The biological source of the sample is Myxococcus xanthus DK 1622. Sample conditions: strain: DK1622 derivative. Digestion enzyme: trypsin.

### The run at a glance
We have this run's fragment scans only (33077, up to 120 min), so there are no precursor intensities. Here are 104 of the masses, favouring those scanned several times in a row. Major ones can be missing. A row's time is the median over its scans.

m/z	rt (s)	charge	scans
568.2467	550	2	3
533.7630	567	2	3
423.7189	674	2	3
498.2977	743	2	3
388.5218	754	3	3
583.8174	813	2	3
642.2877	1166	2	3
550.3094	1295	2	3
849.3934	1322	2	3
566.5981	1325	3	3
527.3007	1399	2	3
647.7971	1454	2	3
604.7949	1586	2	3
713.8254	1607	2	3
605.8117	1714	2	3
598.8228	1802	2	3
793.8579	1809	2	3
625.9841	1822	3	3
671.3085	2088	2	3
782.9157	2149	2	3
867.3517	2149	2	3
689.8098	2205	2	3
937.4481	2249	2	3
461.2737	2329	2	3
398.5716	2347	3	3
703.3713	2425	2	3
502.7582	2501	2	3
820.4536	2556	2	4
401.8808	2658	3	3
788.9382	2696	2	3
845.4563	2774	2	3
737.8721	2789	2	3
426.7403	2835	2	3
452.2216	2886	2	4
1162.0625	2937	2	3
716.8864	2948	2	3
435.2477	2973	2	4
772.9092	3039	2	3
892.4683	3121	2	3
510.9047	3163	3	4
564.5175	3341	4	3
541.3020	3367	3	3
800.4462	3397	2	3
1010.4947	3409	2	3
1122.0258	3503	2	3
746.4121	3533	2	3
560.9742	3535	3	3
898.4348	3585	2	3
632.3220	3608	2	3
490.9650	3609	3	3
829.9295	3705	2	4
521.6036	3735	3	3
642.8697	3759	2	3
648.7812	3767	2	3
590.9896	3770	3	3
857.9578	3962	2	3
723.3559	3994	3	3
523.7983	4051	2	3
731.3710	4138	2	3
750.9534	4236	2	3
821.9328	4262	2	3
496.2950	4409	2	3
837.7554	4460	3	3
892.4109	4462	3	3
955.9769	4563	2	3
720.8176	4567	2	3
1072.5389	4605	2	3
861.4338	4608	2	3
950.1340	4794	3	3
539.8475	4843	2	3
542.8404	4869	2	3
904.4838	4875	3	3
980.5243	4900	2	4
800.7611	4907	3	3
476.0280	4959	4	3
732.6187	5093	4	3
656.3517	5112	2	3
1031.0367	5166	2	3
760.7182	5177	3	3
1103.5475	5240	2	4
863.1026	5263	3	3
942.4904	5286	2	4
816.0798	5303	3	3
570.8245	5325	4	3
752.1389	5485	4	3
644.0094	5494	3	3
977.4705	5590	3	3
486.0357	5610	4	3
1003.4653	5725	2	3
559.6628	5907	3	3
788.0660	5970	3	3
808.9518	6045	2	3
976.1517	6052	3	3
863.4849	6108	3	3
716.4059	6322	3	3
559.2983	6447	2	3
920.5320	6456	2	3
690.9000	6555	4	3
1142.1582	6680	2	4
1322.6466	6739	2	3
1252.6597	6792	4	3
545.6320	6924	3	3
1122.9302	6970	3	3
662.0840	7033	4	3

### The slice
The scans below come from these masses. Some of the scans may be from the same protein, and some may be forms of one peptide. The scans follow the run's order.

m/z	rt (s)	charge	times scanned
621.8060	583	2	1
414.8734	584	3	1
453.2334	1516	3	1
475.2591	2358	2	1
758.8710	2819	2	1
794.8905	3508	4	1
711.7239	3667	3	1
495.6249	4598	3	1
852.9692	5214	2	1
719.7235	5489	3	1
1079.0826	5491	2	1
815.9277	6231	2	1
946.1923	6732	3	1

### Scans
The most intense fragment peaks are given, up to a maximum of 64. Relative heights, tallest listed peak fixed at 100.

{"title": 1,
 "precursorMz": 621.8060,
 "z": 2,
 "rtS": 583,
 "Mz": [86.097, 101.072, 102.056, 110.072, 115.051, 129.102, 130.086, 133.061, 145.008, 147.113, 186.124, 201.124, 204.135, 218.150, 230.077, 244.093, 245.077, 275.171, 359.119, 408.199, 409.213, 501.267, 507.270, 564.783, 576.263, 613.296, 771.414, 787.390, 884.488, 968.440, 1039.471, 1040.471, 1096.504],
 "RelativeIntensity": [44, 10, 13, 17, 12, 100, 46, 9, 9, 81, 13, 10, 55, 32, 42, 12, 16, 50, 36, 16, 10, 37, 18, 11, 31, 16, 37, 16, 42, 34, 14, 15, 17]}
Match: GGDELNRPEAGK
Posterior probability: 0.99
Fragment assignments:
y1-H2O+: 129.102
y1+: 147.113
y2+: 204.135
y3+: 275.171
y1-NH3+: 130.086
imm L/I: 86.097
y8+: 884.488
b3+: 230.077
y7+: 771.414
y5+: 501.267
b4+: 359.119
b9+: 968.440
y9++: 507.270
b11+: 1096.504
DE internal: 245.077
prec-NH3++: 613.296
b10+ isotope: 1040.471
b10+: 1039.471
imm E: 102.056
y2-H2O+: 186.124
b2+: 115.051
y10++: 564.783

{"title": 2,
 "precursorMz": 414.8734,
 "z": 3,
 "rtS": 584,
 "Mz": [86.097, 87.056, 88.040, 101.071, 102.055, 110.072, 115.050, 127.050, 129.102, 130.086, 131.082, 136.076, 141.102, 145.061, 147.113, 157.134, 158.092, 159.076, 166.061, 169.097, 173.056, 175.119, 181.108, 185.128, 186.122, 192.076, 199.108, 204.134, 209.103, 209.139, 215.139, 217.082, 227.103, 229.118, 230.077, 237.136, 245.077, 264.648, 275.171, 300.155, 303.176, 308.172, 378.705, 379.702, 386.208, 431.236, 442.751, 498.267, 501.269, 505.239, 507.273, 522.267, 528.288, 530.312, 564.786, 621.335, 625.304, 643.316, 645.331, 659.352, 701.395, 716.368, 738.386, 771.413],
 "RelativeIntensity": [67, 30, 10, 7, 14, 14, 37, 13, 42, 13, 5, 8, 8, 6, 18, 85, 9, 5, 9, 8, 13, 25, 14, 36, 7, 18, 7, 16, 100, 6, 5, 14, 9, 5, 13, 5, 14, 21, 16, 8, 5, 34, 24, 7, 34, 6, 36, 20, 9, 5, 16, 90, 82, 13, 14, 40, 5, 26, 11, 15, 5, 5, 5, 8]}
Same neutral mass as scan 1, in a different charge state and at about the same time. Shared peaks include scan 1's b3+, y1+, y2+, y3+, y5+, y7+, y9++ and y10++.
Match: GGDELNRPEAGK
Posterior probability: 0.99
Fragment assignments:
imm L/I: 86.097
y1-H2O+: 129.102
b2+: 115.050
y8++: 442.751
y7++: 386.208
a2+: 87.056
y9-H2O++: 498.267
y1+: 147.113
y2+: 204.134
y9++: 507.273
y3+: 275.171
imm E: 102.055
y10++: 564.786
b3+: 230.077
y1-NH3+: 130.086
imm D: 88.040
y5+: 501.269
y7+: 771.413
y2-H2O+: 186.122

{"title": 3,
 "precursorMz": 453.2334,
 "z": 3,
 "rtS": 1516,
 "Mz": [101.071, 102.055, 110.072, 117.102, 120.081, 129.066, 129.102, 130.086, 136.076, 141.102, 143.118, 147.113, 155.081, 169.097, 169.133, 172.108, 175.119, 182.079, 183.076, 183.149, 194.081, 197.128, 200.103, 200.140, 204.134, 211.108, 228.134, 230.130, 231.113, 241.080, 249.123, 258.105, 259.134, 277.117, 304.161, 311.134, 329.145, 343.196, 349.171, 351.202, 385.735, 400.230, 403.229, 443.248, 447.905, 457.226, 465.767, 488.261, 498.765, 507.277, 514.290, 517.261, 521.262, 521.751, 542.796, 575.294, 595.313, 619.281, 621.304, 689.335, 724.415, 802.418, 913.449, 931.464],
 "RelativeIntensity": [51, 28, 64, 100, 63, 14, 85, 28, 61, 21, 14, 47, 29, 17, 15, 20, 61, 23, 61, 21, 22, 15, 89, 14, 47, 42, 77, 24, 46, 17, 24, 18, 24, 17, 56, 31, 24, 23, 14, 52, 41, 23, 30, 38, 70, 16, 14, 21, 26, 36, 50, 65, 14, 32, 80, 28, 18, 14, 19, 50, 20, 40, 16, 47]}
Match: VQAQELNSHFGK
Posterior probability: 0.99
Fragment assignments:
y1-H2O+: 129.102
b2+: 228.134
imm H: 110.072
imm F: 120.081
y3+: 351.202
imm Q: 101.071
y6+: 689.335
y1+: 147.113
y8+: 931.464
y2+: 204.134
b2-NH3+: 211.108
y7+: 802.418
y9-NH3++: 521.751
AQE-H2O internal: 311.134
y1-NH3+: 130.086
imm E: 102.055
y5+: 575.294
AQE internal: 329.145
y4+: 488.261
y11-NH3++: 621.304
y8-H2O+: 913.449
y8-H2O++: 457.226
y9-H2O++: 521.262
a2+: 200.140

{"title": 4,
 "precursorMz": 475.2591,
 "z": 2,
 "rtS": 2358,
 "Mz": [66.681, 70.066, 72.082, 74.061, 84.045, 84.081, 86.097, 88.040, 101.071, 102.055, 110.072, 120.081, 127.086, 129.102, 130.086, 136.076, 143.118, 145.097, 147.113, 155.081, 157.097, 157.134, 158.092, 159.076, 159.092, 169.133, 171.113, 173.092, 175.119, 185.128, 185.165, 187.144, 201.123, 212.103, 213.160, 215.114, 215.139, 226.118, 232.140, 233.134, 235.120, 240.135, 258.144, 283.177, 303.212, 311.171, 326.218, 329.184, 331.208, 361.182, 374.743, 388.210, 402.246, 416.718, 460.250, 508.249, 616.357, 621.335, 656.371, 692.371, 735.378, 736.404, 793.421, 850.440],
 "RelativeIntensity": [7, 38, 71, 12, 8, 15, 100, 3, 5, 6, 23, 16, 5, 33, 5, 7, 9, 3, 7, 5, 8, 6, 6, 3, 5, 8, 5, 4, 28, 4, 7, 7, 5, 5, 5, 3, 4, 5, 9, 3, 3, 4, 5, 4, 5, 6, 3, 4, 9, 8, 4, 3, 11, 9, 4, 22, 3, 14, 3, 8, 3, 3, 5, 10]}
Match: VGTAIFGER
Posterior probability: 0.98
Fragment assignments:
imm L/I: 86.097
imm V: 72.082
a2+: 129.102
y1+: 175.119
y4+: 508.249
imm F: 120.081
y5+: 621.335
imm T: 74.061
y8+: 850.440
y8-H2O++: 416.718
imm E-H2O: 84.045
b2+: 157.097
y6+: 692.371
y3+: 361.182
y1-NH3+: 158.092
y5++: 311.171
imm E: 102.055
AI-CO internal: 157.134
y7+: 793.421
TA-H2O internal: 155.081
b3+: 258.144
b3-H2O+: 240.135
TA internal: 173.092
AI internal: 185.128
b4+: 329.184
TA-CO internal: 145.097
y7-H2O++: 388.210
GT internal: 159.076

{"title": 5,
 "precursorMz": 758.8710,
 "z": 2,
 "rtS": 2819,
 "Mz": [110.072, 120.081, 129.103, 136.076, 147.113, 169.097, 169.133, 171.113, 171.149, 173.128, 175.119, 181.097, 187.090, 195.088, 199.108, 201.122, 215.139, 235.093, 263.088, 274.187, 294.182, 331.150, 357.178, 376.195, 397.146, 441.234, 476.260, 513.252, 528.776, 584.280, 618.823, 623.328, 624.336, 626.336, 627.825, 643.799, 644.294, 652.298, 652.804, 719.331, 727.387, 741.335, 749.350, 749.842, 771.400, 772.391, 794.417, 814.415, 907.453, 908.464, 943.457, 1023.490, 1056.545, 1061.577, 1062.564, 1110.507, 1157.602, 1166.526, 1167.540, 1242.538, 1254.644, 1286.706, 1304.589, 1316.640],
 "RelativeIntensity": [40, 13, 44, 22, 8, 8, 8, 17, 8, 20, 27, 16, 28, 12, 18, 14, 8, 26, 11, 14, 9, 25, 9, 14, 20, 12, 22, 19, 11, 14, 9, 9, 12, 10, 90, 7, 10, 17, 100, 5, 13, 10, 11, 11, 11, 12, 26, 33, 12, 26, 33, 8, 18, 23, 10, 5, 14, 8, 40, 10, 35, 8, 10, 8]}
Match: MMPTLESTLHSGGR
Posterior probability: 0.90
Fragment assignments:
y12++: 627.825
imm H: 110.072
y12+: 1254.644
y9+: 943.457
y8+: 814.415
y1+: 175.119
a2+: 235.093
y5+: 513.252
y10+: 1056.545
y11+: 1157.602
y4+: 376.195
y7+: 727.387
PTLE internal: 441.234
b2+: 263.088
y10++: 528.776
y6+: 626.336
y12-H2O++: 618.823

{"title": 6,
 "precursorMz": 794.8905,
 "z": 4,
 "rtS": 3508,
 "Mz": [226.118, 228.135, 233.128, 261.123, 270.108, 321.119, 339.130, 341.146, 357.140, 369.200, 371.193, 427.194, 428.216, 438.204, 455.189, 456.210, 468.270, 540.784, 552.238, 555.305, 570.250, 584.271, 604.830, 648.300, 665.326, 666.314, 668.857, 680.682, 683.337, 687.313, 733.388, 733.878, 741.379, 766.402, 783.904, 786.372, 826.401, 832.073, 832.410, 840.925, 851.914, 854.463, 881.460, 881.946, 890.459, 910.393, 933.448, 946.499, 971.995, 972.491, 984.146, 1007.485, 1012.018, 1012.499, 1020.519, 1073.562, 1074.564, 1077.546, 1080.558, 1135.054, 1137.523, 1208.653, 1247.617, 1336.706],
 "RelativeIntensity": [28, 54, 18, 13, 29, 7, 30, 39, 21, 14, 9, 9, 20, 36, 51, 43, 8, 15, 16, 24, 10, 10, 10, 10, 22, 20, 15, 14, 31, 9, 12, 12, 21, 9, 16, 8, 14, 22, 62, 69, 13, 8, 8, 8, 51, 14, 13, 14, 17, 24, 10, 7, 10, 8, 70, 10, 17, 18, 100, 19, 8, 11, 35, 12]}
Match: INPDGSVPQDNPYVNTEGAKPEIWSVGHR
Posterior probability: 0.99
Fragment assignments:
y9+: 1080.558
y18++: 1020.519
y15++: 840.925
y15-NH3++: 832.410
b2+: 228.135
PQDN internal: 455.189
y16++: 890.459
PDGSV internal: 456.210
PQD internal: 341.146
y22++: 1247.617
b7+: 683.337
PDG internal: 270.108
PQ internal: 226.118
y17++ isotope: 972.491
y5+: 555.305
b7-H2O+: 665.326
y22+++: 832.073
PDGS internal: 357.140
y6+: 741.379
b7-NH3+: 666.314
y20++: 1135.054
y19++: 1077.546
PY-CO internal: 233.128
y17++: 971.995
PQDNP internal: 552.238
y14++: 783.904
y9++: 540.784
y12++: 668.857
y3+: 369.200
y18+++: 680.682
PY internal: 261.123
y13++: 733.388
y12+: 1336.706
y10+: 1208.653
y10++: 604.830
y18-NH3++: 1012.018
b6+: 584.271
y6++: 371.193
y16-NH3++: 881.946
y7+: 854.463
y4+: 468.270
b11+: 1137.523
y16-H2O++: 881.460

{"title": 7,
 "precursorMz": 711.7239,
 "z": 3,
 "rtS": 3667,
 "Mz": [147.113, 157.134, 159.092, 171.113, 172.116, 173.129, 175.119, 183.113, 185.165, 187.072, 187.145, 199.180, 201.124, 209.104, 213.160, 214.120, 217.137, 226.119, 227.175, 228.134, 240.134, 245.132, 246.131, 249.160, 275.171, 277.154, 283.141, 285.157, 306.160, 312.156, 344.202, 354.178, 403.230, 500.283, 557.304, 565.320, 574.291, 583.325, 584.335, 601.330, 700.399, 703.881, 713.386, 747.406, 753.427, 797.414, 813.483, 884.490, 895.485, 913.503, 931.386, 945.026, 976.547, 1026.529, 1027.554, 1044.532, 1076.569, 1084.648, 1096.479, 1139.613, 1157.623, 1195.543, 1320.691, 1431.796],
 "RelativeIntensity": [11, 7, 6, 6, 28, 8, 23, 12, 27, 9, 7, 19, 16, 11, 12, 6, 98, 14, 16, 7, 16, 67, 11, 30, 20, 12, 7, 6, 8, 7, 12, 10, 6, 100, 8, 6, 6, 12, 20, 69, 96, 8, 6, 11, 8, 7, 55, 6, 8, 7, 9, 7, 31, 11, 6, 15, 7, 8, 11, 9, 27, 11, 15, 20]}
Match: MLVTEKPTGSLYIVTPQGAK
Posterior probability: 0.99
Fragment assignments:
y5+: 500.283
a2+: 217.137
y7+: 700.399
y6+: 601.330
b2+: 245.132
y8+: 813.483
y9+: 976.547
LY-CO internal: 249.160
b11+: 1157.623
LV-CO internal: 185.165
y3+: 275.171
y14+: 1431.796
y2-NH3+: 201.124
b12+: 1320.691
b10+: 1044.532
PQ internal: 226.119
LV internal: 213.160
y6-H2O+: 583.325
LY internal: 277.154
b3+: 344.202
b10-H2O+: 1026.529
y1+: 147.113
PQGA internal: 354.178
b11-H2O+: 1139.613
y17++: 895.485
PQG internal: 283.141
y18++: 945.026
b5+: 574.291
y4+: 403.230

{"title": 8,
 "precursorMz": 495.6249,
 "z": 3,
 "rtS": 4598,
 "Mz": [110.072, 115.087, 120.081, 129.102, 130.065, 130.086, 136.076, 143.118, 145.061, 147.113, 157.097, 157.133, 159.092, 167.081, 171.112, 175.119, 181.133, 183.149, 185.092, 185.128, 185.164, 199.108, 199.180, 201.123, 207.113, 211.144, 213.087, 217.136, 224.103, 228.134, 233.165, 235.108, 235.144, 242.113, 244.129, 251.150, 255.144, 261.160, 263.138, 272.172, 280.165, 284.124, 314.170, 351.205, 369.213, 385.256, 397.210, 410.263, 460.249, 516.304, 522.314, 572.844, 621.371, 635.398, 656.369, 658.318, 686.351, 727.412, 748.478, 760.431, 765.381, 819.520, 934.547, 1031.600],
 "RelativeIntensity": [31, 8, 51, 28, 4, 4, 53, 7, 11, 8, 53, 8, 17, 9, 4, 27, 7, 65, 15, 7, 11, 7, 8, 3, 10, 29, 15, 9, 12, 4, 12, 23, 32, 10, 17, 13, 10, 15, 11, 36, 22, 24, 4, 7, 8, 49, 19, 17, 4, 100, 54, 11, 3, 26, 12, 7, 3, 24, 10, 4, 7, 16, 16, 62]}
Match: VGSPLPDALIHLPR
Posterior probability: 0.99
Fragment assignments:
y9++: 516.304
PL-CO internal: 183.149
y9+: 1031.600
y4+: 522.314
b2+: 157.097
y3+: 385.256
y2+: 272.172
imm H: 110.072
PL internal: 211.144
a2+: 129.102
y1+: 175.119
y5+: 635.398
PDA internal: 284.124
LPDA internal: 397.210
b3+: 244.129
y7++: 410.263
y7+: 819.520
y8+: 934.547
PD internal: 213.087
SP internal: 185.092
IH internal: 251.150
y12-NH3++: 656.369
GSP-H2O internal: 224.103
GS internal: 145.061
y10++: 572.844
y2-NH3+: 255.144
y6+: 748.478
GSP internal: 242.113
SP-H2O internal: 167.081
AL-CO internal: 157.133
AL internal: 185.128
y11++: 621.371

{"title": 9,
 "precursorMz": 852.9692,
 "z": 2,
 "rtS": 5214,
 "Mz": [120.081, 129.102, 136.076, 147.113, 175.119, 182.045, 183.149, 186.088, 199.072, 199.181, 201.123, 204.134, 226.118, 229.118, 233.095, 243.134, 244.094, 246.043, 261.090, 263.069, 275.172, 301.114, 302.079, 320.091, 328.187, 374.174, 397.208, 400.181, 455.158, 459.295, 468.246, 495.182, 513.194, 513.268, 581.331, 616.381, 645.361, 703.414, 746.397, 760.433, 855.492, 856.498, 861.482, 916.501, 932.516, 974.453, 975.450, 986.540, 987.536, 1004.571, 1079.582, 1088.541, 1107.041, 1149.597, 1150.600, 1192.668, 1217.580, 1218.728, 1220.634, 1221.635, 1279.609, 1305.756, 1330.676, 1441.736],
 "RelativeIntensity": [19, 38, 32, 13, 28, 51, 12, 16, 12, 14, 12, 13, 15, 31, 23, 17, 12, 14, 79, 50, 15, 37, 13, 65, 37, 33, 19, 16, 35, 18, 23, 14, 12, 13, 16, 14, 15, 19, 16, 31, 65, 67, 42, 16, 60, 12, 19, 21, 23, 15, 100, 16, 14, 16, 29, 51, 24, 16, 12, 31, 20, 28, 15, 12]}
Match: GQDVLLFATGSGISAIR
Posterior probability: 0.99
Fragment assignments:
y11+: 1079.582
y10+: 932.516
y12+: 1192.668
y9+: 861.482
DVL internal: 328.187
b3+: 301.114
y8+: 760.433
y1+: 175.119
y13+: 1305.756
imm F: 120.081
y7+: 703.414
b2+: 186.088
b4+: 400.181
y6+: 616.381
b5+: 513.268

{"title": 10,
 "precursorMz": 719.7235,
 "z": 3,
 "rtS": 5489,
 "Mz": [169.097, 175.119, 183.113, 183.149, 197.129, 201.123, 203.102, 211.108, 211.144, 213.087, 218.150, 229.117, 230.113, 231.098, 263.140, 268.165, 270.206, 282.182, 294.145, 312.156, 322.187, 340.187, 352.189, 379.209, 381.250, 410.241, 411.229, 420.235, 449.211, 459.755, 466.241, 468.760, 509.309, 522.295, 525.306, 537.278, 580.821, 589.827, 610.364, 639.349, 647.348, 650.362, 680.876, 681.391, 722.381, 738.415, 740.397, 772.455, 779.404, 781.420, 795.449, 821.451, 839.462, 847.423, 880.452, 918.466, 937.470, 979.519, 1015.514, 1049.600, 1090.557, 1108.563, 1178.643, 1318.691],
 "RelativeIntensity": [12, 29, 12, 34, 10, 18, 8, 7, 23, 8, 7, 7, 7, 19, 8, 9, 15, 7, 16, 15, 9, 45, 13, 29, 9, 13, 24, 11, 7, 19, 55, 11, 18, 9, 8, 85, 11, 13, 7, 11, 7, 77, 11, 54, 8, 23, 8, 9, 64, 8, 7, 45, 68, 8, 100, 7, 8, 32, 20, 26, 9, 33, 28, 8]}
Match: VPAIQTQTPIEVTEIASGFR
Posterior probability: 0.95
Fragment assignments:
y8+: 880.452
y5+: 537.278
y6+: 650.362
b8+: 839.462
y7+: 779.404
y4+: 466.241
PIE internal: 340.187
b8-H2O+: 821.451
PI-CO internal: 183.149
y10+: 1108.563
y9+: 979.519
y3+: 379.209
y1+: 175.119
b11+: 1178.643
b10+: 1049.600
PI internal: 211.144
b7+: 738.415
TE internal: 231.098
b5+: 509.309
VT internal: 201.123
PAIQ internal: 410.241
PA internal: 169.097
VT-H2O internal: 183.113
PAIQTQ internal: 639.349
b2+: 197.129
b4+: 381.250
y10-H2O+: 1090.557
b3+: 268.165
y2+: 322.187
y12+: 1318.691
TE-CO internal: 203.102
TE-H2O internal: 213.087
EV-H2O internal: 211.108
EV internal: 229.117
QT internal: 230.113
y4-NH3+: 449.211
PAI internal: 282.182

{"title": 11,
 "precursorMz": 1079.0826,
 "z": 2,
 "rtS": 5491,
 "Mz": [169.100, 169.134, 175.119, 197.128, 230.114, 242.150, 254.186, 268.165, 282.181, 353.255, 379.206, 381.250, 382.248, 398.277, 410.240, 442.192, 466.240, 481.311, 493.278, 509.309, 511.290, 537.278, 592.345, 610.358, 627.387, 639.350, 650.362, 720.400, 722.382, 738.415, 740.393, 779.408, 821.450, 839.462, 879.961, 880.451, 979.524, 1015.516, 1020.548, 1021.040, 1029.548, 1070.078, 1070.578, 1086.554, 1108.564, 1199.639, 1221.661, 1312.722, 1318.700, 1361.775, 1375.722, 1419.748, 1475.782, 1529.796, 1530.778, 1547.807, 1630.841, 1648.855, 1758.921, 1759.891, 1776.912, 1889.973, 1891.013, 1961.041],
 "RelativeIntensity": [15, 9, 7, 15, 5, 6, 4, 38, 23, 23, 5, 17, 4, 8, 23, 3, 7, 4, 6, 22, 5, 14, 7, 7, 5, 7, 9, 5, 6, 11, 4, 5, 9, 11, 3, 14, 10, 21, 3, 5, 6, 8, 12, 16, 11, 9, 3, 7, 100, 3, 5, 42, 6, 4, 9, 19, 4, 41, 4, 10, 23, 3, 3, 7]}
Same neutral mass as scan 10, in a different charge state and at about the same time. The peaks in common include scan 10's y4+, y5+, y6+, y7+, y8+, y9+, y10+ and y12+.
Match: VPAIQTQTPIEVTEIASGFR
Posterior probability: 0.99
Fragment assignments:
y12+: 1318.700
y13+: 1419.748
y15+: 1648.855
b3+: 268.165
y16+: 1776.912
PAI internal: 282.181
PAIQ internal: 410.240
a4+: 353.255
b5+: 509.309
y14+: 1547.807
b4+: 381.250
b2+: 197.128
y8+: 880.451
y5+: 537.278
prec-NH3++: 1070.578
b7+: 738.415
y10+: 1108.564
b8+: 839.462
y9+: 979.524
y16-NH3+: 1759.891
b8-H2O+: 821.450
y6+: 650.362
a2+: 169.134
y14-NH3+: 1530.778
prec-H2O++: 1070.078
y18+: 1961.041
b6+: 610.358
b6-H2O+: 592.345
PAIQTQ internal: 639.350
y4+: 466.240
y1+: 175.119
IQ internal: 242.150
y19++: 1029.548
y19-NH3++: 1021.040
PAIQT internal: 511.290
b7-H2O+: 720.400
QT internal: 230.114
y3+: 379.206
y7+: 779.408
y15-H2O+: 1630.841
a5+: 481.311
y14-H2O+: 1529.796
y19-H2O++: 1020.548
y16-H2O++: 879.961

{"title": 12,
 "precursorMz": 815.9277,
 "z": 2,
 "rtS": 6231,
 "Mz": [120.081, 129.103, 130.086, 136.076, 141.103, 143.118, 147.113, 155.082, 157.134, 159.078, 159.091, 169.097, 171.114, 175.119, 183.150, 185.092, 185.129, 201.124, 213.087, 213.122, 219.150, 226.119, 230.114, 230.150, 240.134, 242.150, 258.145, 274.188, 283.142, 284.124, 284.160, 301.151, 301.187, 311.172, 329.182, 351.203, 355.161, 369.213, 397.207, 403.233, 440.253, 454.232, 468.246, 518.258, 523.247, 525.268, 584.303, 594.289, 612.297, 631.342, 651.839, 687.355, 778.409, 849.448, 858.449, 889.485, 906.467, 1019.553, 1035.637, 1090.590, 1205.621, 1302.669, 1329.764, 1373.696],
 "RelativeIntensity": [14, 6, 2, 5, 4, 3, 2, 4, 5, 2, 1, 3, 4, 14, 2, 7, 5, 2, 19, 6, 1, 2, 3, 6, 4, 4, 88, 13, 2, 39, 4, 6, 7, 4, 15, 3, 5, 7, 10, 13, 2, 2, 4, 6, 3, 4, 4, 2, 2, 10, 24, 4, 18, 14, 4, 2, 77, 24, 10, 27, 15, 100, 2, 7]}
Match: SGLAPDALGAFLDEVR
Posterior probability: 0.99
Fragment assignments:
y12+: 1302.669
b3+: 258.145
y8+: 906.467
APD internal: 284.124
y10+: 1090.590
y9+: 1019.553
y12++: 651.839
PD internal: 213.087
y6+: 778.409
b4+: 329.182
y11+: 1205.621
imm F: 120.081
y1+: 175.119
y7+: 849.448
y3+: 403.233
y2+: 274.188
LAPD internal: 397.207
y5+: 631.342
a4+: 301.187
y13+: 1373.696
PD-CO internal: 185.092
a3+: 230.150
y4+: 518.258
LA-CO internal: 157.134
APDA internal: 355.161
LA internal: 185.129
b3-H2O+: 240.134
PDALGA internal: 525.268
b4-H2O+: 311.172
y13++: 687.355
a7+: 584.303
GLA internal: 242.150
GL internal: 171.114
AP-CO internal: 141.103
AP internal: 169.097
GL-CO internal: 143.118
b6-H2O+: 523.247
PDALG internal: 454.232
b7+: 612.297
b7-H2O+: 594.289

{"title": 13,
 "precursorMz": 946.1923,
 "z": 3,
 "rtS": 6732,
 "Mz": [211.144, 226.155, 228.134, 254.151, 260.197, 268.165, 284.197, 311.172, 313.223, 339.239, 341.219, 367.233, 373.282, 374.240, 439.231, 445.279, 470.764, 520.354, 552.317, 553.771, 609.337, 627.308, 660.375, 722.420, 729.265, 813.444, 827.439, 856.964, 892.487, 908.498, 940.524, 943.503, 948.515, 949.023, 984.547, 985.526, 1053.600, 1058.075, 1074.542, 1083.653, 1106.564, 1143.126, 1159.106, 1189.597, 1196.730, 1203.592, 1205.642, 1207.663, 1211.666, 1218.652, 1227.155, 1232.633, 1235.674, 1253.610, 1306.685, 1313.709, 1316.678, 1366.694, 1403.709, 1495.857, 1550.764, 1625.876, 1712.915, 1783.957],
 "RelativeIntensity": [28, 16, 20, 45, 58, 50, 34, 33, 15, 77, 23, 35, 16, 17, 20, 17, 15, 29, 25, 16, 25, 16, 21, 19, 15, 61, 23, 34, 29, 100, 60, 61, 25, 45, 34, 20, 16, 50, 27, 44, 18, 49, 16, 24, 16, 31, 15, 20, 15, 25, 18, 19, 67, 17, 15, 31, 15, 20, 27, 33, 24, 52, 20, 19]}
Match: LPGVGQGLFAIASPPGRPGTQWEFLLK
Posterior probability: 0.98
Fragment assignments:
y26+++: 908.498
a4+: 339.239
y23++: 1235.674
y14++: 813.444
b10+: 940.524
y2+: 260.197
y14+: 1625.876
y19++: 1058.075
b3+: 268.165
y21++: 1143.126
PGV internal: 254.151
y17++: 949.023
b4+: 367.233
y15++: 856.964
y18++: 984.547
PGVG internal: 311.172
y25++: 1313.709
y16++: 892.487
y4+: 520.354
b2+: 211.144
b7+: 609.337
y10+: 1218.652
b6+: 552.317
PGVGQ internal: 439.231
y15+: 1712.915
b8+: 722.420
b24++: 1232.633
y16+: 1783.957
y23-NH3++: 1227.155
LFAI internal: 445.279
b23++: 1159.106
y3+: 373.282
b11+: 1053.600
b13+: 1211.666
Probably co-isolated: AVGIFSLEMPADQLLMR (2+), giving b3+ 228.134, b4+ 341.219, y8+ 943.503, y9+ 1074.542, y10+ 1203.592, y11+ 1316.678, y12+ 1403.709, y13+ 1550.764

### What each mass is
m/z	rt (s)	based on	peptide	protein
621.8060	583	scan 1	GGDELNRPEAGK	Lipoprotein (Q1DAB2)
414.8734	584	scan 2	GGDELNRPEAGK	Lipoprotein (Q1DAB2)
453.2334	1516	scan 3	VQAQELNSHFGK	Lipoprotein (Q1DAB2)
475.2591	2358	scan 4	VGTAIFGER	Pyridoxal phosphate homeostasis protein (Q1D913)
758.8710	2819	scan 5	MMPTLESTLHSGGR	Lipoprotein (Q1DAB2)
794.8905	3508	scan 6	INPDGSVPQDNPYVNTEGAKPEIWSVGHR	Lipoprotein (Q1DAB2)
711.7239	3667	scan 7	MLVTEKPTGSLYIVTPQGAK	Lipoprotein (Q1DAB2)
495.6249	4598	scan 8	VGSPLPDALIHLPR	Oxidoreductase, NAD-binding (Q1DEA4)
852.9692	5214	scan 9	GQDVLLFATGSGISAIR	Oxidoreductase, NAD-binding (Q1DEA4)
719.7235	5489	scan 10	VPAIQTQTPIEVTEIASGFR	Lipoprotein (Q1DAB2)
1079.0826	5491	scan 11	VPAIQTQTPIEVTEIASGFR	Lipoprotein (Q1DAB2)
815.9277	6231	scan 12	SGLAPDALGAFLDEVR	Pyridoxal phosphate homeostasis protein (Q1D913)
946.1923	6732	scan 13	LPGVGQGLFAIASPPGRPGTQWEFLLK	Oxidoreductase, NAD-binding (Q1DEA4)

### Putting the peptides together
- Scans 1, 2, 3, 5, 6, 7, 10 and 11: 6 peptides of Lipoprotein (MXAN_2188, Q1DAB2). These scans cover residues 148-167, 180-199, 270-283, 306-317, 321-349 and 371-382 of its 502 residues.
- Scans 4 and 12: 2 peptides of Pyridoxal phosphate homeostasis protein (MXAN_2641, Q1D913). These scans cover residues 136-151 and 214-222 of its 227 residues.
- Scans 8, 9 and 13: 3 peptides of Oxidoreductase, NAD-binding (MXAN_0753, Q1DEA4). These scans cover residues 24-64 and 85-101 of its 208 residues.